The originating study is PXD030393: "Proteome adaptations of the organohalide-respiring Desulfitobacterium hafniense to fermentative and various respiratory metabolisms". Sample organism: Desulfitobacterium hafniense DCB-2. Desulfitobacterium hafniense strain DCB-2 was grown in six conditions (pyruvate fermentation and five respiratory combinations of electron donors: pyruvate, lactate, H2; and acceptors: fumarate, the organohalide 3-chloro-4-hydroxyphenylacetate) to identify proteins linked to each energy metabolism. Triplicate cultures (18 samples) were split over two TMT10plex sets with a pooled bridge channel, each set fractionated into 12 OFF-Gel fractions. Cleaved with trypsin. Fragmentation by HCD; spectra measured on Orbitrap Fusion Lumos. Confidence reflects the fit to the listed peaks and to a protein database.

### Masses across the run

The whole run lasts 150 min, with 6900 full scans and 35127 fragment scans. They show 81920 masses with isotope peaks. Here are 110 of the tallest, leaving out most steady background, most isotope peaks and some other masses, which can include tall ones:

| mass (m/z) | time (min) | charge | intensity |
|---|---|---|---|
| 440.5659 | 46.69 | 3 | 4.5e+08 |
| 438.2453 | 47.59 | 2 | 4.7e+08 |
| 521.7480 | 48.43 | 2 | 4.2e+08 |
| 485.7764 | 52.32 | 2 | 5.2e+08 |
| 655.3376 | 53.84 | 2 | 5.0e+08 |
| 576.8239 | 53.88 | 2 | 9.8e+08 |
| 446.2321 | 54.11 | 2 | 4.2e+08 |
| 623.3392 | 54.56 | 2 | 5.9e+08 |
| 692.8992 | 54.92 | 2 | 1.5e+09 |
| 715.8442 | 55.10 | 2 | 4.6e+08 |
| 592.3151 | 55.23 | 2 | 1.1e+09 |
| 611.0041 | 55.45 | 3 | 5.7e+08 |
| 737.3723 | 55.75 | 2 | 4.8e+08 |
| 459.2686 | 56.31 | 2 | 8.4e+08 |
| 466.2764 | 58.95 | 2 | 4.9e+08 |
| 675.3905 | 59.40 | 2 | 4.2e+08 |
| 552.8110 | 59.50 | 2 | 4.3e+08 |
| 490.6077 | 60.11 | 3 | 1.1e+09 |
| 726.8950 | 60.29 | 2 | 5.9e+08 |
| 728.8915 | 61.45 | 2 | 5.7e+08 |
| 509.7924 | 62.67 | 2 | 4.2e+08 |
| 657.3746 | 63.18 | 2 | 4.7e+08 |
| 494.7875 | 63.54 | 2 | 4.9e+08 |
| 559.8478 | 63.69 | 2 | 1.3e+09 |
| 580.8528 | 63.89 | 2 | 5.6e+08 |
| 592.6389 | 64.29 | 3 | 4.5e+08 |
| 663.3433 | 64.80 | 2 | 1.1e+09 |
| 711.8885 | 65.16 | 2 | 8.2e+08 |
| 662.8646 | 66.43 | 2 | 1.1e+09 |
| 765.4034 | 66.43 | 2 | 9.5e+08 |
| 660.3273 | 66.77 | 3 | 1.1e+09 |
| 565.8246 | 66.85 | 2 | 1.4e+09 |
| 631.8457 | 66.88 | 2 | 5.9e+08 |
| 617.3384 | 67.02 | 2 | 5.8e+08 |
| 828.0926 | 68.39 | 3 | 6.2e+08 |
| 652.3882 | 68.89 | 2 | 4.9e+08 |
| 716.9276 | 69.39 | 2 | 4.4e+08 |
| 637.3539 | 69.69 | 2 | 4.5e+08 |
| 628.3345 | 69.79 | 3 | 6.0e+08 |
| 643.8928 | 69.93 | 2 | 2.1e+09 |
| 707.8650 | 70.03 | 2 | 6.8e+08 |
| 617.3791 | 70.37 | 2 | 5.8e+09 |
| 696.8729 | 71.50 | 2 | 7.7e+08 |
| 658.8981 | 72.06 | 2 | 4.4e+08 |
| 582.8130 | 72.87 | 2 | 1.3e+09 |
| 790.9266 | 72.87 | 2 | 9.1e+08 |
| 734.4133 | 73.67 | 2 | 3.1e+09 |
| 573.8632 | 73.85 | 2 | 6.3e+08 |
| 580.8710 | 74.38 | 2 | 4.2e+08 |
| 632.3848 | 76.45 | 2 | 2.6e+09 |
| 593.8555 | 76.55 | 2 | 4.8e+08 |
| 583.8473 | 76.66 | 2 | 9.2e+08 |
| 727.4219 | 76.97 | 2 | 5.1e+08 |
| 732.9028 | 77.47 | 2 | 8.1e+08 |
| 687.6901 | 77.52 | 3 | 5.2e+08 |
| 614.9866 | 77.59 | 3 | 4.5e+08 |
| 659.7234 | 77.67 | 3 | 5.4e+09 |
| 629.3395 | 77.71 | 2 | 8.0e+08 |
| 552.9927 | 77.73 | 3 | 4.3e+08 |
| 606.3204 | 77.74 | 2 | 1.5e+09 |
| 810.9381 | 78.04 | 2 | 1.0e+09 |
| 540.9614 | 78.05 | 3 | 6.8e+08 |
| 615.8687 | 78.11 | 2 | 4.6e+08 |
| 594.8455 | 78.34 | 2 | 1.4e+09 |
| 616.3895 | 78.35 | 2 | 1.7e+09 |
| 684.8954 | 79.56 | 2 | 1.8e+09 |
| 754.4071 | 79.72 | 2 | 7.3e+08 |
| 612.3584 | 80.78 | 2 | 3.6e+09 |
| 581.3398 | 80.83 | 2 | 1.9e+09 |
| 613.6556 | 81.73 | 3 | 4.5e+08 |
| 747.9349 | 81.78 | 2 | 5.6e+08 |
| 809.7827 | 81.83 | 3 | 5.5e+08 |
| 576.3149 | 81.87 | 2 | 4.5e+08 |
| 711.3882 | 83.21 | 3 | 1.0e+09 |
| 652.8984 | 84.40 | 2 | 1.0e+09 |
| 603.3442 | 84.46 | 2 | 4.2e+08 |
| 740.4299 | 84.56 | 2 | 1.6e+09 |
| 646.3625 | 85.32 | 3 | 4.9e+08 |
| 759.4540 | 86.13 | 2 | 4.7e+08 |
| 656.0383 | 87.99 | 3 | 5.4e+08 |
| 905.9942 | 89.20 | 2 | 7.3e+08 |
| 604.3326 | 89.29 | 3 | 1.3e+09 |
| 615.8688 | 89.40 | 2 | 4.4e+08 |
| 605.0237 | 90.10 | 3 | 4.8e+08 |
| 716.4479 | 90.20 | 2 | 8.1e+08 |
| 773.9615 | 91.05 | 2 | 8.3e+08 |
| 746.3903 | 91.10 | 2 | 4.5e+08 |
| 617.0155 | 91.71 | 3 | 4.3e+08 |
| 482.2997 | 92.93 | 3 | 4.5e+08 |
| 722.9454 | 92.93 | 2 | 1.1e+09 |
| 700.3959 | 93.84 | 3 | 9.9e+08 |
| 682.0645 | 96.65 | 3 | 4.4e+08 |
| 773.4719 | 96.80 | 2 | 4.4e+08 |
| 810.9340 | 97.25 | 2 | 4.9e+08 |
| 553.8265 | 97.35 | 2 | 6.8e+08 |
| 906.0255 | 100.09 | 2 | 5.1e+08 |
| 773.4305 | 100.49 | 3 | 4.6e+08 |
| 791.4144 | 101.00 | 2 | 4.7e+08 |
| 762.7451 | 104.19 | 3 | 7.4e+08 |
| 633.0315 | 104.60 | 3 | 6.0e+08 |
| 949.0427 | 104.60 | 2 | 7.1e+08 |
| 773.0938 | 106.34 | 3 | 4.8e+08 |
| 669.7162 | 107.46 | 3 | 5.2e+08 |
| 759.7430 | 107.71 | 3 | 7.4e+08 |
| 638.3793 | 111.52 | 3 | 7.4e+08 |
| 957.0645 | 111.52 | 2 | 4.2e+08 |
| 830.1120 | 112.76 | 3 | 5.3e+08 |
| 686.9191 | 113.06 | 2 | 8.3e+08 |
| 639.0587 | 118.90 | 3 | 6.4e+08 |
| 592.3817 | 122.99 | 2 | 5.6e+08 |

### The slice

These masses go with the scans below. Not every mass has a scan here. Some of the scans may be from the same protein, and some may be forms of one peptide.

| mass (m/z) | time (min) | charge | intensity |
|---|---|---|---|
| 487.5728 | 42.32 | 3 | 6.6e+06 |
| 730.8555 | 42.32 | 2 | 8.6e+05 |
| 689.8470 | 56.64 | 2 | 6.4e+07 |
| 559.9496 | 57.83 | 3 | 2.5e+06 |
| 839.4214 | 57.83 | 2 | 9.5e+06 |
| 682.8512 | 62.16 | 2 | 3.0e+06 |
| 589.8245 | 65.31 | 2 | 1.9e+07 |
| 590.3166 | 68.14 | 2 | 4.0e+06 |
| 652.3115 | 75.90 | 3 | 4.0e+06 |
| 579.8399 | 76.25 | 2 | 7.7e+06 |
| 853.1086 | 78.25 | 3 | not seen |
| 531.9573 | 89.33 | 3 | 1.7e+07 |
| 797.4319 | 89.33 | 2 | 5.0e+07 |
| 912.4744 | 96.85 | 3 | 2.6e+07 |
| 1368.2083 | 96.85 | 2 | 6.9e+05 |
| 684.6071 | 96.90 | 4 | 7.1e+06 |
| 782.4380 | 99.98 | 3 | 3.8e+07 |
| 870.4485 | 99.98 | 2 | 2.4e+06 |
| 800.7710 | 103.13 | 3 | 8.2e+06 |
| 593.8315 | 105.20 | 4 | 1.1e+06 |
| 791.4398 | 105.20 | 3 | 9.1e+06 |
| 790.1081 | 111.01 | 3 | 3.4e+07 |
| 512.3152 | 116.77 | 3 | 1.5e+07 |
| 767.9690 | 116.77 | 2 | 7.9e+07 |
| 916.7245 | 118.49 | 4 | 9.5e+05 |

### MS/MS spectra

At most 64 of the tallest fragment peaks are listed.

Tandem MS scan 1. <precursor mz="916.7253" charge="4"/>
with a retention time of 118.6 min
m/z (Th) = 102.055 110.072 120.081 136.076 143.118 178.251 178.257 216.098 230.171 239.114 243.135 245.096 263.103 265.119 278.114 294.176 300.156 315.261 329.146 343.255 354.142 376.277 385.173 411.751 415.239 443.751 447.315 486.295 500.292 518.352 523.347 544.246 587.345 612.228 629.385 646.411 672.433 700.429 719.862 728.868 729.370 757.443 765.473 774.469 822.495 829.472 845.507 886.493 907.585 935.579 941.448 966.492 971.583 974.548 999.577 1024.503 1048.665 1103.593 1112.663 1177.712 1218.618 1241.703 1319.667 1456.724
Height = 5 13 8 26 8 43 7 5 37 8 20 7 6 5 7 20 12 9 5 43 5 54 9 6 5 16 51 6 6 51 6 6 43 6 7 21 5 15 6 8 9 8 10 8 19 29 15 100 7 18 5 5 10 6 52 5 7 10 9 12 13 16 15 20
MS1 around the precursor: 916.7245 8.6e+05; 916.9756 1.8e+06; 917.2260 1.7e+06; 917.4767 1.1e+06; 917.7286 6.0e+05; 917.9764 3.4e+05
Putative IDs:
- [+229.1629]-LPM[+15.9949]LEGILEYGGVDFSQIHTDEEAQQAAK[+229.1629] (0.99)
Source protein: Lysine--tRNA ligase (lysS, B8FZE8)
Ion assignments:
mz,ion
102.055,imm E
110.072,imm H
120.081,imm F
136.076,imm Y
216.098,int. SQ
230.171,intact tag
239.114,int. HT
243.135,int. LE
245.096,int. PM[+15.9949]
263.103,int. DF
278.114,int. YGG
300.156,int. LEG
315.261,a1
329.146,int. EAQ
343.255,b1
354.142,int. HTD
376.277,y1
447.315,y2
518.352,y3
523.347,b3-CH4SO
544.246,int. PM[+15.9949]LEG
587.345,b3
629.385,y4-NH3
646.411,y4
672.433,a4
700.429,b4
719.862,y11-H2O 2+
728.868,y11 2+
729.370,y11 2+ iso1
757.443,y5-NH3
765.473,b5-CH4SO
774.469,y5
822.495,b6-CH4SO
829.472,b5
845.507,y6
886.493,b6
935.579,b7-CH4SO
966.492,y15 2+
971.583,a7
974.548,y7
999.577,b7
1048.665,b8-CH4SO
1103.593,y8
1112.663,b8
1177.712,b9-CH4SO
1218.618,y9
1241.703,b9
1319.667,y10
1456.724,y11

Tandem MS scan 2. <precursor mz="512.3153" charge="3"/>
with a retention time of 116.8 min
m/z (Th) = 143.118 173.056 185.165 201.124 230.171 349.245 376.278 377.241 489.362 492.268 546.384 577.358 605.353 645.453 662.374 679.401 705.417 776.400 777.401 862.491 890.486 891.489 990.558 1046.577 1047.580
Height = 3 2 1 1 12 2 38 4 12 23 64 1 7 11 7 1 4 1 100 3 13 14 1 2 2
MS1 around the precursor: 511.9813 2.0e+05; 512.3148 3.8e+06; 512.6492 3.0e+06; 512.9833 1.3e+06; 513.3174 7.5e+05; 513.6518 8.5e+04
Putative IDs:
- [+229.1629]-FDIGDIVGIK[+229.1629] (0.99)
Source protein: Lysine--tRNA ligase (lysS, B8FZE8)
Ion assignments:
mz,ion
173.056,int. GD
230.171,intact tag
349.245,a1
376.278,y1
377.241,b1
489.362,y2
492.268,b2
546.384,y3
577.358,a3
605.353,b3
645.453,y4
662.374,b4
777.401,b5
862.491,a6
890.486,b6
891.489,b6 iso1
1046.577,b8

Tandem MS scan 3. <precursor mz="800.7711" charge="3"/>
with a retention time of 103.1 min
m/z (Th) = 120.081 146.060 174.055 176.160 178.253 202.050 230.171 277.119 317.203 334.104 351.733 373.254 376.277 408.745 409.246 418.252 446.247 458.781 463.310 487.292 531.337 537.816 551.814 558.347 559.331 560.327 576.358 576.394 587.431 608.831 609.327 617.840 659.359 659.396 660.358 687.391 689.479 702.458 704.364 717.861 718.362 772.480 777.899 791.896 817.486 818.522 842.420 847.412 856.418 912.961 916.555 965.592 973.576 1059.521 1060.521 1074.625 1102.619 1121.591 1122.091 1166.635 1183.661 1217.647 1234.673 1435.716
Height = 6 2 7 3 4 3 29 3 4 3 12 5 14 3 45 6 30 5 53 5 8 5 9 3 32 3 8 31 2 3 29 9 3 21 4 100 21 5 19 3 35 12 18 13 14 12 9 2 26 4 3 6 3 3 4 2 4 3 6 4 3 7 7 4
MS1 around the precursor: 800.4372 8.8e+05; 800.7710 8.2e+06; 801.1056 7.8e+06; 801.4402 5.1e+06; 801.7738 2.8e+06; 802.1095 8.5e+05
Putative IDs:
- [+229.1629]-K[+229.1629]DDVGEDW[+31.9898]FELISK[+229.1629] (0.90)
Source protein: Lysine--tRNA ligase (lysS, B8FZE8)
Ion assignments:
mz,ion
120.081,imm F
230.171,intact tag
277.119,int. FE
334.104,int. DW[+31.9898]
351.733,b2 2+
376.277,y1
409.246,b3 2+
458.781,b4 2+
463.310,y2
487.292,b5 2+
551.814,b6 2+
576.394,y3
587.431,b1
609.327,b7 2+
689.479,y4
702.458,b2
718.362,b8 2+
791.896,b9 2+
817.486,b3
818.522,y5
847.412,b10-H2O 2+
856.418,b10 2+
912.961,b11 2+
916.555,b4
965.592,y6
973.576,b5
1074.625,a6
1102.619,b6
1166.635,y7-NH3
1183.661,y7
1217.647,b7
1435.716,b8

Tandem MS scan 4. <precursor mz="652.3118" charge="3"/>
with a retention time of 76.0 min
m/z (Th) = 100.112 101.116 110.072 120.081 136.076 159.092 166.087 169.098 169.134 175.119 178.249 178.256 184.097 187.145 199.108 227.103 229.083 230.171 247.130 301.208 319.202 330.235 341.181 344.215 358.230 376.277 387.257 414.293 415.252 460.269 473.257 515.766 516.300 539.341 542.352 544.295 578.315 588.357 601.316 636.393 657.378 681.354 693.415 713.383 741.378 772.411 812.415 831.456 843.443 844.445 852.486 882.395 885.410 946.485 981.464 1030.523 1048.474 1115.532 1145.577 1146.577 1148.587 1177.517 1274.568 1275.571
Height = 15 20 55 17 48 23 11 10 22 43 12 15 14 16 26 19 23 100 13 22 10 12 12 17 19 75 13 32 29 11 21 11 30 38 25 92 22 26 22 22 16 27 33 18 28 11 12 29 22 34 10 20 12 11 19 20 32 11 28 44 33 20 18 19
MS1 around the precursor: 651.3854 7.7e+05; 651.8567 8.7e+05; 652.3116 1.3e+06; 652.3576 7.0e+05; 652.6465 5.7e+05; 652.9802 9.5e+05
Putative IDs:
- [+229.1629]-NAEHPEYTDRFEAF (0.99)
Source protein: Lysine--tRNA ligase (lysS, B8FZE8)
Ion assignments:
mz,ion
110.072,imm H
120.081,imm F
136.076,imm Y
166.087,y1
230.171,intact tag
341.181,b4 2+
344.215,b1
387.257,a2
415.252,b2
516.300,a3
544.295,b3
681.354,b4
885.410,y7
1048.474,y8
1177.517,y9
1274.568,y10
1275.571,y10 iso1

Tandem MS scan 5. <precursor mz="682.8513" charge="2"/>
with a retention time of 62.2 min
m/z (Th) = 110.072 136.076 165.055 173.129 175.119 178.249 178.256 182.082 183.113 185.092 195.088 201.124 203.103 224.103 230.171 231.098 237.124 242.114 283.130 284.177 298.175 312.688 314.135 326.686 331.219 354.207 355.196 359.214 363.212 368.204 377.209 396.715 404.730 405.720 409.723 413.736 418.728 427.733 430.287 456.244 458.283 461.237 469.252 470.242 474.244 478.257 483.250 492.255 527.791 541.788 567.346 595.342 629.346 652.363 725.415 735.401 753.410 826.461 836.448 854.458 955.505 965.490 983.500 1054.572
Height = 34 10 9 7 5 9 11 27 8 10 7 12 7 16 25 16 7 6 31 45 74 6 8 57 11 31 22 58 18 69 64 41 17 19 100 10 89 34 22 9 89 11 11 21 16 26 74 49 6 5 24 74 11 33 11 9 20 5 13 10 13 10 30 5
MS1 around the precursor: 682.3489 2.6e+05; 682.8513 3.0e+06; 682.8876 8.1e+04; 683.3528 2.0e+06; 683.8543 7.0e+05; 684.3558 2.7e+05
Putative IDs:
- [+229.1629]-EVHGTTEVTY (0.99)
Source protein: Lysine--tRNA ligase (lysS, B8FZE8)
Ion assignments:
mz,ion
110.072,imm H
136.076,imm Y
173.129,int. VT-CO
182.082,y1
183.113,int. VT-H2O
185.092,int. TT-H2O
195.088,int. HG
201.124,int. VT
203.103,int. TT
230.171,intact tag
231.098,int. TE
283.130,y2
331.219,a1
359.214,b1
368.204,b5-H2O 2+
377.209,b5 2+
418.728,b6-H2O 2+
427.733,b6 2+
430.287,a2
458.283,b2
483.250,b7-H2O 2+
492.255,b7 2+
541.788,b8 2+
567.346,a3
595.342,b3
652.363,b4
725.415,a5
735.401,b5-H2O
753.410,b5
826.461,a6
836.448,b6-H2O
854.458,b6
955.505,a7
965.490,b7-H2O
983.500,b7

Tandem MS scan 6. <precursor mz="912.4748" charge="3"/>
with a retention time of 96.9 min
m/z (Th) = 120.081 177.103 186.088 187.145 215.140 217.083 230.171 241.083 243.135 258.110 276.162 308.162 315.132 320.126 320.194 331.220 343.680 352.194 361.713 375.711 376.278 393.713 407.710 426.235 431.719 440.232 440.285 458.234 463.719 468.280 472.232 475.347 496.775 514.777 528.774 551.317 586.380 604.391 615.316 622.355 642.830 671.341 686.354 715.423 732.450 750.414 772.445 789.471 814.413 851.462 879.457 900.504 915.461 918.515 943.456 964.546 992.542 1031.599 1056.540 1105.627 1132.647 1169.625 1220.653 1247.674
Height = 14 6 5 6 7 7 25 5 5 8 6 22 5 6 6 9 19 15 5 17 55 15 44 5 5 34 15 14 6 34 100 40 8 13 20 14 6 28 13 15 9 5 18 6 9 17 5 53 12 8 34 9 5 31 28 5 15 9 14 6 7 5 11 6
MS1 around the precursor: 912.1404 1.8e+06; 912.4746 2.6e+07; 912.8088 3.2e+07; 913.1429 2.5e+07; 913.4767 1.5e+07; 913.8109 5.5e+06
Putative IDs:
- [+229.1629]-THM[+15.9949]AQEILDGFDTLEGQEVK[+229.1629] (0.99)
Source protein: Lysine--tRNA ligase (lysS, B8FZE8)
Ion assignments:
mz,ion
120.081,imm F
186.088,int. GQ
187.145,int. TL-CO
215.140,int. TL
217.083,int. DT
230.171,intact tag
243.135,int. EI
258.110,int. QE
308.162,b3 2+
315.132,int. EGQ
320.126,int. DGF
331.220,b1
343.680,b4 2+
376.278,y1
407.710,b5 2+
440.285,a2
463.719,b6-NH3 2+
468.280,b2
472.232,b6 2+
475.347,y2
528.774,b7 2+
551.317,b3-CH4SO
586.380,y3-H2O
604.391,y3
615.316,b3
622.355,b4-CH4SO
642.830,b9 2+
671.341,b10 2+
686.354,b4
715.423,y4-NH3
732.450,y4
750.414,b5-CH4SO
772.445,y5-NH3
789.471,y5
814.413,b5
879.457,b6-CH4SO
900.504,y6-H2O
915.461,a6
918.515,y6
943.456,b6
992.542,b7-CH4SO
1031.599,y7
1056.540,b7
1105.627,b8-CH4SO
1132.647,y8
1169.625,b8
1220.653,b9-CH4SO
1247.674,y9

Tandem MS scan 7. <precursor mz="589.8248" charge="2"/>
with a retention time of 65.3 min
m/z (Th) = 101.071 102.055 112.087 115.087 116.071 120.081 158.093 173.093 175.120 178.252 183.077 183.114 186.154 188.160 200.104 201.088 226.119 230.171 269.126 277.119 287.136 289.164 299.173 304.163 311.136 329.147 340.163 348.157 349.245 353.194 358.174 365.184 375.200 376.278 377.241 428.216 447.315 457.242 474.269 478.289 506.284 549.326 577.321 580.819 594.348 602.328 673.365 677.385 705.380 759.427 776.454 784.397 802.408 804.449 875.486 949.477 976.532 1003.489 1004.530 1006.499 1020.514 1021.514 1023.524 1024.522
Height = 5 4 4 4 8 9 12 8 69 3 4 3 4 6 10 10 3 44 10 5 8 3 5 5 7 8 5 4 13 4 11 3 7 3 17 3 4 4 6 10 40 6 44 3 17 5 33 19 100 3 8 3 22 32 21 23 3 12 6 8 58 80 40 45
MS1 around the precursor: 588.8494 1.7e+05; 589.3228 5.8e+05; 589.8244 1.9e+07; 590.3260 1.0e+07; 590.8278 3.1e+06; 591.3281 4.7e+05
Putative IDs:
- [+229.1629]-FEAQVAER (0.99)
Source protein: Lysine--tRNA ligase (lysS, B8FZE8)
Ion assignments:
mz,ion
101.071,imm Q
102.055,imm E
112.087,imm R-NH3
120.081,imm F
158.093,y1-NH3
173.093,int. EA-CO
175.120,y1
183.077,int. EA-H2O
200.104,int. AQ
201.088,int. EA
230.171,intact tag
287.136,y2-NH3
299.173,int. AQV
304.163,y2
311.136,int. EAQ-H2O
329.147,int. EAQ
349.245,a1
358.174,y3-NH3
375.200,y3
377.241,b1
428.216,int. EAQV
457.242,y4-NH3
474.269,y4
478.289,a2
506.284,b2
549.326,a3
577.321,b3
580.819,precursor-H2O 2+
602.328,y5
673.365,y6
677.385,a4
705.380,b4
776.454,a5
784.397,y7-H2O
802.408,y7
804.449,b5
875.486,b6
976.532,a7
1004.530,b7

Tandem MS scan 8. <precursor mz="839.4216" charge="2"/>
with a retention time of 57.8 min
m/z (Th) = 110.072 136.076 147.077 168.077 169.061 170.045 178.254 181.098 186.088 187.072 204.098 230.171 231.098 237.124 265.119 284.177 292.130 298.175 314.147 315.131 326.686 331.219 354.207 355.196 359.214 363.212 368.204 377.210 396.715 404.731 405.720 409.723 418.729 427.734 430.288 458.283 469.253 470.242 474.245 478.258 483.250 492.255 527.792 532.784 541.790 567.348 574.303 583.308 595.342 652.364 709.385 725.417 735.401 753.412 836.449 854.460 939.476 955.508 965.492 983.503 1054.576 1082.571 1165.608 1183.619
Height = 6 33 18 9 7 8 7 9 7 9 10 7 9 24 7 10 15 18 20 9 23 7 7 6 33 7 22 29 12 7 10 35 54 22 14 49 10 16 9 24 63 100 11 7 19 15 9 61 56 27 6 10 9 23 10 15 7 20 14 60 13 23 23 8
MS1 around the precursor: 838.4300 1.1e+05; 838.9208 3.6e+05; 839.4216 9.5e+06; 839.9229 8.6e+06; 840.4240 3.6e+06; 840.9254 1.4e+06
Against scan 5, the neutral mass is about 313.14 Da heavier. The peaks in common include scan 5's b3, b4, b5, b6, b6 2+, b7, b7 2+ and b8 2+.
Putative IDs:
- [+229.1629]-EVHGTTEVTYQGQ (0.99)
Source protein: Lysine--tRNA ligase (lysS, B8FZE8)
Ion assignments:
mz,ion
110.072,imm H
136.076,imm Y
147.077,y1
186.088,y2-H2O
187.072,y2-NH3
204.098,y2
230.171,intact tag
231.098,int. TE
237.124,int. TY-CO
265.119,int. TY
292.130,int. YQ
314.147,y3-H2O
315.131,y3-NH3
331.219,a1
359.214,b1
418.729,b6-H2O 2+
427.734,b6 2+
430.288,a2
458.283,b2
483.250,b7-H2O 2+
492.255,b7 2+
532.784,b8-H2O 2+
541.790,b8 2+
567.348,a3
583.308,b9-H2O 2+
595.342,b3
652.364,b4
725.417,a5
735.401,b5-H2O
753.412,b5
836.449,b6-H2O
854.460,b6
955.508,a7
965.492,b7-H2O
983.503,b7
1054.576,a8
1082.571,b8
1165.608,b9-H2O
1183.619,b9

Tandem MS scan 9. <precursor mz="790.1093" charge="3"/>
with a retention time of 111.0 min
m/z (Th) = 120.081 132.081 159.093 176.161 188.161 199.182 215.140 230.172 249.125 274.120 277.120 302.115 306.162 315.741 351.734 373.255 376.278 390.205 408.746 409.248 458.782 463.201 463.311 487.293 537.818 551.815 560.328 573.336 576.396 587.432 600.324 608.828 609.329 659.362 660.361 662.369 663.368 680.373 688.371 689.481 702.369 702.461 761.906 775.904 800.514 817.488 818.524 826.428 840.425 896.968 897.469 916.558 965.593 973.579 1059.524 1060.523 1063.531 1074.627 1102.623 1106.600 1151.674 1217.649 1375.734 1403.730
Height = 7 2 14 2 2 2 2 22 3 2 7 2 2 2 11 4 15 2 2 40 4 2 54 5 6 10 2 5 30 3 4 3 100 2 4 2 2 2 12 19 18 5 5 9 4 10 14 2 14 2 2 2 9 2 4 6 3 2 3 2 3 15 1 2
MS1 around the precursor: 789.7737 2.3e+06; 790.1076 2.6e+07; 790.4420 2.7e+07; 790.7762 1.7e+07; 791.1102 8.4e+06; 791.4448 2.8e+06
Relative to scan 3, the neutral mass is about 31.99 Da lighter. The peaks in common include scan 3's b7, b7 2+, y1, y2, y3, y4, y5 and y6. Moved by the same mass, divided by the ion's charge: that scan's b8 to 1403.730, b8 2+ to 702.369, b9 2+ to 775.904, b10 2+ to 840.425, b11 2+ to 896.968.
Putative IDs:
- [+229.1629]-K[+229.1629]DDVGEDWFELISK[+229.1629] (0.99)
Source protein: Lysine--tRNA ligase (lysS, B8FZE8)
Ion assignments:
mz,ion
120.081,imm F
159.093,imm W
230.172,intact tag
249.125,int. FE-CO
274.120,int. DW-CO
277.120,int. FE
302.115,int. DW
351.734,b2 2+
376.278,y1
390.205,int. FEL
409.248,b3 2+
458.782,b4 2+
463.201,int. WFE
463.311,y2
487.293,b5 2+
551.815,b6 2+
576.396,y3
587.432,b1
600.324,b7-H2O 2+
609.329,b7 2+
689.481,y4
702.369,b8 2+
702.461,b2
775.904,b9 2+
800.514,y5-H2O
817.488,b3
818.524,y5
840.425,b10 2+
896.968,b11 2+
897.469,b11 2+ iso1
916.558,b4
965.593,y6
973.579,b5
1074.627,a6
1102.623,b6
1151.674,y7
1217.649,b7
1375.734,a8
1403.730,b8

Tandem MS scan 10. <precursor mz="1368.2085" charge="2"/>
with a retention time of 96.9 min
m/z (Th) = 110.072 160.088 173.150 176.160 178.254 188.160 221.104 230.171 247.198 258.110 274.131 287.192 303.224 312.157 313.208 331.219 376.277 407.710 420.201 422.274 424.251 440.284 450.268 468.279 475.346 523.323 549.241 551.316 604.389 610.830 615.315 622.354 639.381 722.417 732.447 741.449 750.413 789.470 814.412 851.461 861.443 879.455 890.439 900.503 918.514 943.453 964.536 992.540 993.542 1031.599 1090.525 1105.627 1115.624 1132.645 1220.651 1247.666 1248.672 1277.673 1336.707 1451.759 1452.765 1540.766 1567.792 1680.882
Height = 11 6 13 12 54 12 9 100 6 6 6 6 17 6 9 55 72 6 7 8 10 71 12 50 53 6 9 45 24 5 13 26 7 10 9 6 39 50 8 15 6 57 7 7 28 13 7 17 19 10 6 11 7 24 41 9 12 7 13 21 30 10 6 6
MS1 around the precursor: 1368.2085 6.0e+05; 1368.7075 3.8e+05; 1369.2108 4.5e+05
The same neutral mass as scan 6, at another charge and at about the same time. The peaks in common include that scan's y2, y3, y4, y5, y6, y7, y8 and y9.
Putative IDs:
- [+229.1629]-THM[+15.9949]AQEILDGFDTLEGQEVK[+229.1629] (0.99)
Source protein: Lysine--tRNA ligase (lysS, B8FZE8)
Ion assignments:
mz,ion
110.072,imm H
230.171,intact tag
258.110,int. QE
303.224,a1
331.219,b1
376.277,y1
440.284,a2
450.268,b2-H2O
468.279,b2
475.346,y2
551.316,b3-CH4SO
604.389,y3
615.315,b3
622.354,b4-CH4SO
732.447,y4
750.413,b5-CH4SO
789.470,y5
814.412,b5
879.455,b6-CH4SO
900.503,y6-H2O
918.514,y6
943.453,b6
992.540,b7-CH4SO
993.542,b7-CH4SO iso1
1031.599,y7
1105.627,b8-CH4SO
1115.624,y8-NH3
1132.645,y8
1220.651,b9-CH4SO
1247.666,y9
1248.672,y9 iso1
1277.673,b10-CH4SO
1451.759,y11
1452.765,y11 iso1

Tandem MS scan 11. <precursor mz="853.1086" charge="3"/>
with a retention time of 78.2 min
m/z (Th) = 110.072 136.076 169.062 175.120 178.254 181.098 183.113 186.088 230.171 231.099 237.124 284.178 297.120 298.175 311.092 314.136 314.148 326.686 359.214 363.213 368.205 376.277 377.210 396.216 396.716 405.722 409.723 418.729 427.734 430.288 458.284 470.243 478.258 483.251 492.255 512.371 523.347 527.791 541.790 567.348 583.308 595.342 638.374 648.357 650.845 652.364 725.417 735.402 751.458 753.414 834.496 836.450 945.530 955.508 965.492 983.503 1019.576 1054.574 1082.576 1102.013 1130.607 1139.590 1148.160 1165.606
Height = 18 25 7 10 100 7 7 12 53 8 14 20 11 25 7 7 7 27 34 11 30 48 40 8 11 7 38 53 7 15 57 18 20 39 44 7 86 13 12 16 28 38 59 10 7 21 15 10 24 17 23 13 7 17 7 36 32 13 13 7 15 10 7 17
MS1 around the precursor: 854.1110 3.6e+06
Compared with scan 8, the neutral mass is about 879.48 Da heavier. The peaks in common include that scan's b3, b4, b5, b6 2+, b7, b7 2+, b8 and b8 2+.
Putative IDs:
- [+229.1629]-EVHGTTEVTYQGQM[+15.9949]IDFK[+229.1629] (0.99)
Source protein: Lysine--tRNA ligase (lysS, B8FZE8)
Ion assignments:
mz,ion
110.072,imm H
136.076,imm Y
186.088,int. QG
230.171,intact tag
231.099,int. TE
298.175,b3 2+
314.148,int. QGQ
326.686,b4 2+
359.214,b1
368.205,b5-H2O 2+
376.277,y1
377.210,b5 2+
418.729,b6-H2O 2+
427.734,b6 2+
430.288,a2
458.284,b2
483.251,b7-H2O 2+
492.255,b7 2+
523.347,y2
541.790,b8 2+
567.348,a3
583.308,b9-H2O 2+
595.342,b3
638.374,y3
652.364,b4
725.417,a5
735.402,b5-H2O
751.458,y4
753.414,b5
834.496,y5-CH4SO
836.450,b6-H2O
955.508,a7
965.492,b7-H2O
983.503,b7
1019.576,y7-CH4SO
1054.574,a8
1082.576,b8
1165.606,b9-H2O

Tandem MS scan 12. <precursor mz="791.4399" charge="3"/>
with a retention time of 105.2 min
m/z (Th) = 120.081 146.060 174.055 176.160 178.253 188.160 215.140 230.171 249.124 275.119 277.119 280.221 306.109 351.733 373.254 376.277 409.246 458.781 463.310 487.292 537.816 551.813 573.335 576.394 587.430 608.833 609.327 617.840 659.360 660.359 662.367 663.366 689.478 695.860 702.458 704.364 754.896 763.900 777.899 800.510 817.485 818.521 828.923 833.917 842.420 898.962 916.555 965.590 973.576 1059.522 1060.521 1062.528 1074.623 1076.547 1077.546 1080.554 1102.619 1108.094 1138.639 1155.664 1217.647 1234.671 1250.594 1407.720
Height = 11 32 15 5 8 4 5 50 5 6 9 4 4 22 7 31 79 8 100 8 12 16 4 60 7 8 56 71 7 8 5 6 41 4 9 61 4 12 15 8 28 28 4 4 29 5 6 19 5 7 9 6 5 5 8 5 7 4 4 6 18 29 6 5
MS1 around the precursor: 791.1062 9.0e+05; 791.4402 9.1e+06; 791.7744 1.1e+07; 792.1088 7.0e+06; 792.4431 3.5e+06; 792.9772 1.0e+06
Relative to scan 9, this peptide measures about 3.99 Da heavier. Shared peaks include that scan's b7, b7 2+, y1, y2, y3, y4, y5 and y6. Moved by the same mass, divided by the ion's charge: that scan's b8 to 1407.720, b8 2+ to 704.364, b9 2+ to 777.899, b10 2+ to 842.420, b11 2+ to 898.962.
Putative IDs:
- [+229.1629]-K[+229.1629]DDVGEDW[+3.9949]FELISK[+229.1629] (0.90)
Source protein: Lysine--tRNA ligase (lysS, B8FZE8)
Ion assignments:
mz,ion
120.081,imm F
230.171,intact tag
249.124,int. FE-CO
277.119,int. FE
306.109,int. DW[+3.9949]
351.733,b2 2+
376.277,y1
409.246,b3 2+
458.781,b4 2+
463.310,y2
487.292,b5 2+
551.813,b6 2+
576.394,y3
587.430,b1
609.327,b7 2+
689.478,y4
702.458,b2
704.364,b8 2+
777.899,b9 2+
800.510,y5-H2O
817.485,b3
818.521,y5
842.420,b10 2+
898.962,b11 2+
916.555,b4
965.590,y6
973.576,b5
1074.623,a6
1102.619,b6
1138.639,y7-NH3
1155.664,y7
1217.647,b7
1407.720,b8

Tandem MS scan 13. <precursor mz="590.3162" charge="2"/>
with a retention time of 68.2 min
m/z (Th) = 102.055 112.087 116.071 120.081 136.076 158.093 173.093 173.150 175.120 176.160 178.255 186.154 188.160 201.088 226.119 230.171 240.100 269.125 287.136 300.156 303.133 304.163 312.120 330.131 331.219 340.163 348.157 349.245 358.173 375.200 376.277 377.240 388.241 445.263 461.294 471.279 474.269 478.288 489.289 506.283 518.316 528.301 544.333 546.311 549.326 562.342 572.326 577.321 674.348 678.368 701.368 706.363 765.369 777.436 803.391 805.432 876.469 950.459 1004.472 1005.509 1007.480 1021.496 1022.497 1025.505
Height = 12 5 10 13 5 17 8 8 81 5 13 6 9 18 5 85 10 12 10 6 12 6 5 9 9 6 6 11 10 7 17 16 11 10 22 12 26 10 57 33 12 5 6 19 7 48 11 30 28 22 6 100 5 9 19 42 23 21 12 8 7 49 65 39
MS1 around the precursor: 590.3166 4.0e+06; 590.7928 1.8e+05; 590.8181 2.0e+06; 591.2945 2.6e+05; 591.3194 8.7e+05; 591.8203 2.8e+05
Relative to scan 7, this peptide measures about 0.98 Da heavier. The peaks in common include that scan's b1, b2, b3, y1, y2, y3 and y4. Moved by the same mass: that scan's b4 to 706.363, b5 to 805.432, b6 to 876.469, b7 to 1005.509, y6 to 674.348.
Putative IDs:
- [+229.1629]-FEAQ[+0.9840]VAER (0.99)
Source protein: Lysine--tRNA ligase (lysS, B8FZE8)
Ion assignments:
mz,ion
102.055,imm E
112.087,imm R-NH3
120.081,imm F
158.093,y1-NH3
173.093,int. EA-CO
175.120,y1
201.088,int. EA
230.171,intact tag
287.136,y2-NH3
300.156,int. AQ[+0.9840]V
304.163,y2
312.120,int. EAQ[+0.9840]-H2O
330.131,int. EAQ[+0.9840]
349.245,a1
358.173,y3-NH3
375.200,y3
377.240,b1
474.269,y4
478.288,a2
506.283,b2
549.326,a3
577.321,b3
674.348,y6
678.368,a4
706.363,b4
777.436,a5
803.391,y7
805.432,b5
876.469,b6
1005.509,b7

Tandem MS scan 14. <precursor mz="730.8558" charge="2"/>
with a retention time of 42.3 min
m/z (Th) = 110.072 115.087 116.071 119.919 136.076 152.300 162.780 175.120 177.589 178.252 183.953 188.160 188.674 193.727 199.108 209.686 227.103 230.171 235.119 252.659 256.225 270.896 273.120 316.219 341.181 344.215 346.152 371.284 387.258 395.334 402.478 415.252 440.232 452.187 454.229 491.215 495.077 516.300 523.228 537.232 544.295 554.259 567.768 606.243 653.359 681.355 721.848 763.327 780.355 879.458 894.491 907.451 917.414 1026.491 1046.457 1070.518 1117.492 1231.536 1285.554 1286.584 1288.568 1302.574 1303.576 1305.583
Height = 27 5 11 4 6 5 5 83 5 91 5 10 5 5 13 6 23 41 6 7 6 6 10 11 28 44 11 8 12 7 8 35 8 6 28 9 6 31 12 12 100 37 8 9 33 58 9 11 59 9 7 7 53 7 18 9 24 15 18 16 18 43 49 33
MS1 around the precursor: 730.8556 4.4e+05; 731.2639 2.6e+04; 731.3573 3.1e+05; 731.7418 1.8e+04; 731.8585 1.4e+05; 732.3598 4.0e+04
Against scan 4, this peptide measures about 494.22 Da lighter. The peaks in common include scan 4's b1, b2, b3 and b4. Moved by the same mass: scan 4's y8 to 554.259 (y4 here), y10 to 780.355 (y6 here).
Putative IDs:
- [+229.1629]-NAEHPEYTDR (0.99)
Source protein: Lysine--tRNA ligase (lysS, B8FZE8)
Ion assignments:
mz,ion
110.072,imm H
136.076,imm Y
175.120,y1
199.108,int. PE-CO
227.103,int. PE
230.171,intact tag
235.119,int. HP
273.120,y2-NH3
316.219,a1
344.215,b1
387.258,a2
415.252,b2
454.229,b6 2+
491.215,int. PEYT
516.300,a3
537.232,y4-NH3
544.295,b3
554.259,y4
606.243,int. PEYTD
653.359,a4
681.355,b4
721.848,precursor-H2O 2+
763.327,y6-NH3
780.355,y6
879.458,a6
907.451,b6
917.414,y7
1046.457,y8
1070.518,b7
1117.492,y9
1286.584,b9

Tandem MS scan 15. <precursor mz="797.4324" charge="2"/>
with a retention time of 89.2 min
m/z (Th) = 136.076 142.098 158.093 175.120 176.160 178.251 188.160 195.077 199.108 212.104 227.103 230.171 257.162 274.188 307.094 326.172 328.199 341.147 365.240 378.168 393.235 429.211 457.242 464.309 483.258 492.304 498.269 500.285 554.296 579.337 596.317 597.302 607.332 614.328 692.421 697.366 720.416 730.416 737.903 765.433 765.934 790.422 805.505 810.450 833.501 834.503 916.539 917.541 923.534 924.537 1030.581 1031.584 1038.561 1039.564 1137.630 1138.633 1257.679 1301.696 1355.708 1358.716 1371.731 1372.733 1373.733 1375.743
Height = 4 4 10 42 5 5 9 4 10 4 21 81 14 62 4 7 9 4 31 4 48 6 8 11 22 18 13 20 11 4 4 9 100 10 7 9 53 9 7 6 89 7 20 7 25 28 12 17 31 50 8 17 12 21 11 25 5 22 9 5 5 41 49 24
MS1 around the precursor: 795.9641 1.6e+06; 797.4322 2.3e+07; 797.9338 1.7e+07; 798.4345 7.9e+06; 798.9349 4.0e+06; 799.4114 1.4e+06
Putative IDs:
- [+229.1629]-YVDLIM[+15.9949]NPEVR (0.99)
Source protein: Lysine--tRNA ligase (lysS, B8FZE8)
Ion assignments:
mz,ion
136.076,imm Y
158.093,y1-NH3
175.120,y1
230.171,intact tag
257.162,y2-NH3
274.188,y2
326.172,int. PEV
341.147,int. NPE
365.240,a1
393.235,b1
429.211,y7-NH3 2+
464.309,a2
483.258,y4-NH3
492.304,b2
500.285,y4
579.337,a3
596.317,y5-H2O
597.302,y5-NH3
607.332,b3
614.328,y5
692.421,a4
697.366,y6-CH4SO
720.416,b4
765.433,precursor-CH4SO 2+
805.505,a5
810.450,y7-CH4SO
833.501,b5
916.539,b6-CH4SO
923.534,y8-CH4SO
1030.581,b7-CH4SO
1038.561,y9-CH4SO
1137.630,y10-CH4SO

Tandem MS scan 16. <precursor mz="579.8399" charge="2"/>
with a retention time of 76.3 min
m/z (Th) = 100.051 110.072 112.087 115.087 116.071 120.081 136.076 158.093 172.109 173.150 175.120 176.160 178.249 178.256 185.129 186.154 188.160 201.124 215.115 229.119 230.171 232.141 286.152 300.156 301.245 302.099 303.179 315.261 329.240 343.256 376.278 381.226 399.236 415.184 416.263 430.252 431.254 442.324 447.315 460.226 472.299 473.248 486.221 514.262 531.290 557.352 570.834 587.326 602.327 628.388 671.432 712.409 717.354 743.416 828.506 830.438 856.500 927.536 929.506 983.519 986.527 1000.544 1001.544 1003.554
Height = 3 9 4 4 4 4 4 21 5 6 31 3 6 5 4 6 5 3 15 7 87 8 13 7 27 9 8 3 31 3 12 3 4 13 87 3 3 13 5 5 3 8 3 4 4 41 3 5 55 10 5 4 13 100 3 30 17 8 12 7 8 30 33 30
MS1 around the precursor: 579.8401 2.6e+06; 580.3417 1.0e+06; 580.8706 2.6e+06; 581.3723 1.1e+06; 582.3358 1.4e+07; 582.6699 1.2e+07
Putative IDs:
- [+229.1629]-VIDADLAGR (0.99)
Source protein: DUF917 domain-containing protein (Dhaf_2201, B8FSM4)
Ion assignments:
mz,ion
112.087,imm R-NH3
158.093,y1-NH3
175.120,y1
185.129,int. LA
201.124,int. ID-CO
215.115,y2-NH3
229.119,int. ID
230.171,intact tag
232.141,y2
286.152,y3-NH3
300.156,int. IDA
301.245,a1
302.099,int. DAD
303.179,y3
329.240,b1
399.236,y4-NH3
415.184,int. IDAD
416.263,y4
442.324,b2
514.262,y5-NH3
531.290,y5
557.352,b3
570.834,precursor-H2O 2+
602.327,y6
628.388,b4
717.354,y7
743.416,b5
828.506,a6
830.438,y8
856.500,b6
927.536,b7

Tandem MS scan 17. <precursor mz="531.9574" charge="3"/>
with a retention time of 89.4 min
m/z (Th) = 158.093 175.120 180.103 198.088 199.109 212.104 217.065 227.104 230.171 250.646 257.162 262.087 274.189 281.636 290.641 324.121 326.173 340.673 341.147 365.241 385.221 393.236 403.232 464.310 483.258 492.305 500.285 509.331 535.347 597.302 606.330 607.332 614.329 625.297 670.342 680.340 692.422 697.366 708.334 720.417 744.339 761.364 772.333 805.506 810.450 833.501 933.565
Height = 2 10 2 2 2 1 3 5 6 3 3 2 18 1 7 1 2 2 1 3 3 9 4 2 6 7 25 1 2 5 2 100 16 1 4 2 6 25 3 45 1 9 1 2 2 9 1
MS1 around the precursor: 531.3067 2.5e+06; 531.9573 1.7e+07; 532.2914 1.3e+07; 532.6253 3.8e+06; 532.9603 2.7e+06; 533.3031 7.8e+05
Same neutral mass as scan 15, in a different charge state and at about the same time. The peaks in common include scan 15's b2, b3, b4, b5, y1, y2, y4 and y5.
Putative IDs:
- [+229.1629]-YVDLIM[+15.9949]NPEVR (0.99)
Source protein: Lysine--tRNA ligase (lysS, B8FZE8)
Ion assignments:
mz,ion
158.093,y1-NH3
175.120,y1
199.109,int. PE-CO
212.104,int. NP
227.104,int. PE
230.171,intact tag
250.646,y4 2+
257.162,y2-NH3
262.087,int. M[+15.9949]N
274.189,y2
326.173,int. PEV
341.147,int. NPE
365.241,a1
385.221,y3-H2O
393.236,b1
403.232,y3
464.310,a2
483.258,y4-NH3
492.305,b2
500.285,y4
597.302,y5-NH3
607.332,b3
614.329,y5
692.422,a4
697.366,y6-CH4SO
720.417,b4
744.339,y6-NH3
761.364,y6
805.506,a5
810.450,y7-CH4SO
833.501,b5

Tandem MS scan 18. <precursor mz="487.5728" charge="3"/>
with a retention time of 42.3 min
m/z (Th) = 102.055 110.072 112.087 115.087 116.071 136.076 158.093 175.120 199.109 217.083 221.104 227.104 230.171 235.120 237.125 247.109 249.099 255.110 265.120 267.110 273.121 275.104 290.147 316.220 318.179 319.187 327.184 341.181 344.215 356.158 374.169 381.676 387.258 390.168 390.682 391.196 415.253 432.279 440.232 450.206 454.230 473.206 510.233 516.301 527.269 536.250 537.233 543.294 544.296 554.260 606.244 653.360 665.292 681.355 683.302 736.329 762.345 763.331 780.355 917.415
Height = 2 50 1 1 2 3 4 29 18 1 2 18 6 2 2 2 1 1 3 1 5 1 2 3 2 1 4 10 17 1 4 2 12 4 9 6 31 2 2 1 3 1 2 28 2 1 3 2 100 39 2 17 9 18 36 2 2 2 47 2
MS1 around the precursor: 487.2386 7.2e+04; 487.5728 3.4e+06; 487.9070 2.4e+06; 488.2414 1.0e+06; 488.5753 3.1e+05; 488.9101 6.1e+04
The same neutral mass as scan 14, at another charge and at about the same time. Shared peaks include scan 14's b2, b3, b4, b6 2+, y1, y4, y6 and y7.
Putative IDs:
- [+229.1629]-NAEHPEYTDR (0.99)
Source protein: Lysine--tRNA ligase (lysS, B8FZE8)
Ion assignments:
mz,ion
102.055,imm E
110.072,imm H
112.087,imm R-NH3
136.076,imm Y
158.093,y1-NH3
175.120,y1
199.109,int. PE-CO
217.083,int. TD
227.104,int. PE
230.171,intact tag
235.120,int. HP
237.125,int. YT-CO
247.109,int. YT-H2O
249.099,int. EH-H2O
265.120,int. YT
267.110,int. EH
273.121,y2-NH3
290.147,y2
316.220,a1
341.181,b4 2+
344.215,b1
374.169,y3-NH3
381.676,y6-H2O 2+
387.258,a2
390.168,int. PEY
390.682,y6 2+
391.196,y3
415.253,b2
450.206,y7-H2O 2+
454.230,b6 2+
516.301,a3
527.269,b3-NH3
536.250,y4-H2O
537.233,y4-NH3
544.296,b3
554.260,y4
606.244,int. PEYTD
653.360,a4
665.292,y5-H2O
681.355,b4
683.302,y5
762.345,y6-H2O
763.331,y6-NH3
780.355,y6
917.415,y7

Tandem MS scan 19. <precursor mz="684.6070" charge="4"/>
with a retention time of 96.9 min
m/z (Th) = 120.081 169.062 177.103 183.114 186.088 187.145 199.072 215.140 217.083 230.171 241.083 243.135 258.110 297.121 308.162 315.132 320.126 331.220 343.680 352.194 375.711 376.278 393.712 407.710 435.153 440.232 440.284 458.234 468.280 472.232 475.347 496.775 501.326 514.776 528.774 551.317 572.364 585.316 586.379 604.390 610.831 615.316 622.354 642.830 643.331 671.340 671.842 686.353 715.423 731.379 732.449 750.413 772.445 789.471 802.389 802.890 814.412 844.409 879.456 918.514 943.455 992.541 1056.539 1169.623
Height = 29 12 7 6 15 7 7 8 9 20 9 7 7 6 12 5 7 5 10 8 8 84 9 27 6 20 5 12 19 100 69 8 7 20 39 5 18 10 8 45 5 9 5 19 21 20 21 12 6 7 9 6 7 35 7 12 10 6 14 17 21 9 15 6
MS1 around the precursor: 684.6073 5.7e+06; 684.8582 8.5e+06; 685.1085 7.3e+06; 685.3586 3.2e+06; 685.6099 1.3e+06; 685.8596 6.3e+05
The same neutral mass as scan 10, at another charge and at about the same time. The peaks in common include that scan's b5, b6, y1, y2, y3, y4, y5 and y6.
Putative IDs:
- [+229.1629]-THM[+15.9949]AQEILDGFDTLEGQEVK[+229.1629] (0.99)
Source protein: Lysine--tRNA ligase (lysS, B8FZE8)
Ion assignments:
mz,ion
120.081,imm F
186.088,int. GQ
187.145,int. TL-CO
199.072,int. DT-H2O
215.140,int. TL
217.083,int. DT
230.171,intact tag
243.135,int. EI
258.110,int. QE
297.121,int. EGQ-H2O
308.162,b3 2+
315.132,int. EGQ
320.126,int. DGF
331.220,b1
343.680,b4 2+
376.278,y1
407.710,b5 2+
435.153,int. DGFD
440.284,a2
468.280,b2
472.232,b6 2+
475.347,y2
528.774,b7 2+
551.317,b3-CH4SO
585.316,b8 2+
586.379,y3-H2O
604.390,y3
615.316,b3
622.354,b4-CH4SO
642.830,b9 2+
643.331,b9 2+ iso1
671.340,b10 2+
671.842,b10 2+ iso1
686.353,b4
715.423,y4-NH3
732.449,y4
750.413,b5-CH4SO
772.445,y5-NH3
789.471,y5
802.389,b12 2+
802.890,b12 2+ iso1
814.412,b5
879.456,b6-CH4SO
918.514,y6
943.455,b6
992.541,b7-CH4SO
1056.539,b7
1169.623,b8

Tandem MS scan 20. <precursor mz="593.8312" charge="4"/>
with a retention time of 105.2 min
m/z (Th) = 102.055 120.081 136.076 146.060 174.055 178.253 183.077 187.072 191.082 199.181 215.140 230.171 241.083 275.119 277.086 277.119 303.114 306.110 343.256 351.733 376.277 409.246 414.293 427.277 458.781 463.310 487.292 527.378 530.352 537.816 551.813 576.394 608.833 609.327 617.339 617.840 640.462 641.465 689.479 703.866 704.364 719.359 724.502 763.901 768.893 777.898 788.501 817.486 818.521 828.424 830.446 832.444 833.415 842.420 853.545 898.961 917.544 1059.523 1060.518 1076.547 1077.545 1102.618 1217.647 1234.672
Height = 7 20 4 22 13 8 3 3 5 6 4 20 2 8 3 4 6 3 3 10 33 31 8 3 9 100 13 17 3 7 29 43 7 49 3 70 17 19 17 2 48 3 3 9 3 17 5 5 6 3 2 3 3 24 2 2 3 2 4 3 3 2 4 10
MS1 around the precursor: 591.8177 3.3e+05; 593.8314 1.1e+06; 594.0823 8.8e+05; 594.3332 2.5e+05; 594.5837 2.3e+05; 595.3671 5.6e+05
The same neutral mass as scan 12, in a different charge state and at about the same time. Shared peaks include scan 12's b9 2+, b10 2+, b11 2+, y1, y2, y3, y4 and y5.
Putative IDs:
- [+229.1629]-K[+229.1629]DDVGEDW[+3.9949]FELISK[+229.1629] (0.90)
Source protein: Lysine--tRNA ligase (lysS, B8FZE8)
Ion assignments:
mz,ion
102.055,imm E
120.081,imm F
187.072,int. GE
230.171,intact tag
277.119,int. FE
306.110,int. DW[+3.9949]
351.733,b2 2+
376.277,y1
409.246,b3 2+
458.781,b4 2+
463.310,y2
487.292,b5 2+
551.813,b6 2+
576.394,y3
609.327,b7 2+
689.479,y4
704.364,b8 2+
768.893,b9-H2O 2+
777.898,b9 2+
817.486,b3
818.521,y5
833.415,b10-H2O 2+
842.420,b10 2+
898.961,b11 2+
1102.618,b6
1217.647,b7

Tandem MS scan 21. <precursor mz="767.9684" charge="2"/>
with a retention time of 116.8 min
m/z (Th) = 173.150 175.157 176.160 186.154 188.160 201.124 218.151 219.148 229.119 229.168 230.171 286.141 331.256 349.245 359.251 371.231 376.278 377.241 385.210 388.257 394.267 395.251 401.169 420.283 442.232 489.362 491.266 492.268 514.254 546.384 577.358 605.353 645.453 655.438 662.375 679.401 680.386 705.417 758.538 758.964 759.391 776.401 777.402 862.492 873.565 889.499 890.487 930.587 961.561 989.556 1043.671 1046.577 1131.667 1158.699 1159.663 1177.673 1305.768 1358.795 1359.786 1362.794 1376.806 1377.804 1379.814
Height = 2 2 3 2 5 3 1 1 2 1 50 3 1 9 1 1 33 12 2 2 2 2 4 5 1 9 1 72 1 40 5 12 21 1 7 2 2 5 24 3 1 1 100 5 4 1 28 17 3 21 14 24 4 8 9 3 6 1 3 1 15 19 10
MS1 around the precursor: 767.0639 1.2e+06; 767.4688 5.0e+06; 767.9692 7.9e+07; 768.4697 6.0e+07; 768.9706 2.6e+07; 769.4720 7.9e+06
Same neutral mass as scan 2, in a different charge state and at about the same time. Shared peaks include that scan's b4, b5, b6, b8, y1, y2, y3 and y4.
Putative IDs:
- [+229.1629]-FDIGDIVGIK[+229.1629] (0.99)
Source protein: Lysine--tRNA ligase (lysS, B8FZE8)
Ion assignments:
mz,ion
201.124,int. DI-CO
229.119,int. DI
230.171,intact tag
286.141,int. DIG
349.245,a1
359.251,y1-NH3
376.278,y1
377.241,b1
385.210,int. GDIV
401.169,int. DIGD
489.362,y2
492.268,b2
546.384,y3
577.358,a3
605.353,b3
645.453,y4
662.375,b4
758.538,y5
758.964,precursor-H2O 2+
759.391,b5-H2O
777.402,b5
862.492,a6
873.565,y6
890.487,b6
930.587,y7
961.561,a7
989.556,b7
1043.671,y8
1046.577,b8
1131.667,a9
1158.699,y9
1159.663,b9

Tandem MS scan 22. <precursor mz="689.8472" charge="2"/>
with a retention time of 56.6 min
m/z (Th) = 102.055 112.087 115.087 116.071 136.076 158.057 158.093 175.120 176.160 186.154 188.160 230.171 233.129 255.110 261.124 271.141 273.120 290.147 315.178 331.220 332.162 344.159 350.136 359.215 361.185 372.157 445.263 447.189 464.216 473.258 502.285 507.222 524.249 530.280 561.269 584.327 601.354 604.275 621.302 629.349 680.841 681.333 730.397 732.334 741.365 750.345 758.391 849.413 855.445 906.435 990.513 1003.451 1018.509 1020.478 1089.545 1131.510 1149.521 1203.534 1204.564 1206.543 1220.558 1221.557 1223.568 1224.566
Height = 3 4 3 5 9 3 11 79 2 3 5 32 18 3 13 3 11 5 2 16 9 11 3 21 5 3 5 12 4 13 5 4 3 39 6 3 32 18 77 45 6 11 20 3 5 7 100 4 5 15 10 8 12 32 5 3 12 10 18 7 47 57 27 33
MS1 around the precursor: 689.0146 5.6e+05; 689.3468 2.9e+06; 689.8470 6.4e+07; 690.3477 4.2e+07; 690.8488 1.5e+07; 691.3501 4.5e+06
Putative IDs:
- [+229.1629]-ENGVEPYADR (0.99)
Source protein: Lysine--tRNA ligase (lysS, B8FZE8)
Ion assignments:
mz,ion
102.055,imm E
112.087,imm R-NH3
136.076,imm Y
158.093,y1-NH3
175.120,y1
230.171,intact tag
233.129,int. PY-CO
261.124,int. PY
271.141,int. NGV
273.120,y2-NH3
290.147,y2
331.220,a1
332.162,int. PYA
344.159,y3-NH3
350.136,int. YAD
359.215,b1
361.185,y3
445.263,a2
447.189,int. PYAD
473.258,b2
502.285,a3
507.222,y4-NH3
524.249,y4
530.280,b3
601.354,a4
604.275,y5-NH3
621.302,y5
629.349,b4
680.841,precursor-H2O 2+
681.333,precursor-NH3 2+
730.397,a5
732.334,y6-H2O
741.365,b5-NH3
750.345,y6
758.391,b5
849.413,y7
855.445,b6
906.435,y8
990.513,a7
1003.451,y9-NH3
1018.509,b7
1020.478,y9
1089.545,b8
1204.564,b9

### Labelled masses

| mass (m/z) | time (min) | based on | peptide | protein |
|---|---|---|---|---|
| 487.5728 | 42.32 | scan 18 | [+229.1629]-NAEHPEYTDR | lysS |
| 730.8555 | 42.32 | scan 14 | [+229.1629]-NAEHPEYTDR | lysS |
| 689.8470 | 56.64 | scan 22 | [+229.1629]-ENGVEPYADR | lysS |
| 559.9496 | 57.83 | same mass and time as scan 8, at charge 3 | [+229.1629]-EVHGTTEVTYQGQ | lysS |
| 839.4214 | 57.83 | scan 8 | [+229.1629]-EVHGTTEVTYQGQ | lysS |
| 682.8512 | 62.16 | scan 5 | [+229.1629]-EVHGTTEVTY | lysS |
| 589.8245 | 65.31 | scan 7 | [+229.1629]-FEAQVAER | lysS |
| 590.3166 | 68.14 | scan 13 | [+229.1629]-FEAQ[+0.9840]VAER | lysS |
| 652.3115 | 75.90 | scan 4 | [+229.1629]-NAEHPEYTDRFEAF | lysS |
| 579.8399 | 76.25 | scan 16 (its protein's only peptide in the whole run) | [+229.1629]-VIDADLAGR | DUF917 domain-containing protein (B8FSM4) (rests on one peptide) |
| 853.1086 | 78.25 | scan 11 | [+229.1629]-EVHGTTEVTYQGQM[+15.9949]IDFK[+229.1629] | lysS |
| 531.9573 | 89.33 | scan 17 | [+229.1629]-YVDLIM[+15.9949]NPEVR | lysS |
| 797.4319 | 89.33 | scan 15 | [+229.1629]-YVDLIM[+15.9949]NPEVR | lysS |
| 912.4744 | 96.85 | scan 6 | [+229.1629]-THM[+15.9949]AQEILDGFDTLEGQEVK[+229.1629] | lysS |
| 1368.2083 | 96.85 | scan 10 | [+229.1629]-THM[+15.9949]AQEILDGFDTLEGQEVK[+229.1629] | lysS |
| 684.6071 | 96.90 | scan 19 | [+229.1629]-THM[+15.9949]AQEILDGFDTLEGQEVK[+229.1629] | lysS |
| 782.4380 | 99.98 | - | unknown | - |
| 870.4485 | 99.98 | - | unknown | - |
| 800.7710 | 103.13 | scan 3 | [+229.1629]-K[+229.1629]DDVGEDW[+31.9898]FELISK[+229.1629] | lysS |
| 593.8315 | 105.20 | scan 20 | [+229.1629]-K[+229.1629]DDVGEDW[+3.9949]FELISK[+229.1629] | lysS |
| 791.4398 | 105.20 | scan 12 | [+229.1629]-K[+229.1629]DDVGEDW[+3.9949]FELISK[+229.1629] | lysS |
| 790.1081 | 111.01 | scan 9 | [+229.1629]-K[+229.1629]DDVGEDWFELISK[+229.1629] | lysS |
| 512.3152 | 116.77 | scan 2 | [+229.1629]-FDIGDIVGIK[+229.1629] | lysS |
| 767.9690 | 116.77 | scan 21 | [+229.1629]-FDIGDIVGIK[+229.1629] | lysS |
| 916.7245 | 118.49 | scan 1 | [+229.1629]-LPM[+15.9949]LEGILEYGGVDFSQIHTDEEAQQAAK[+229.1629] | lysS |

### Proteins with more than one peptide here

- Scans 1, 2, 3, 4, 5, 6, 7, 8, 9, 10, 11, 12, 13, 14, 15, 17, 18, 19, 20, 21 and 22: 12 peptides of Lysine--tRNA ligase (lysS, B8FZE8). These scans cover residues 20-29, 33-52, 84-107, 153-163, 286-303, 309-337, 385-398 and 421-428 of its 488 residues.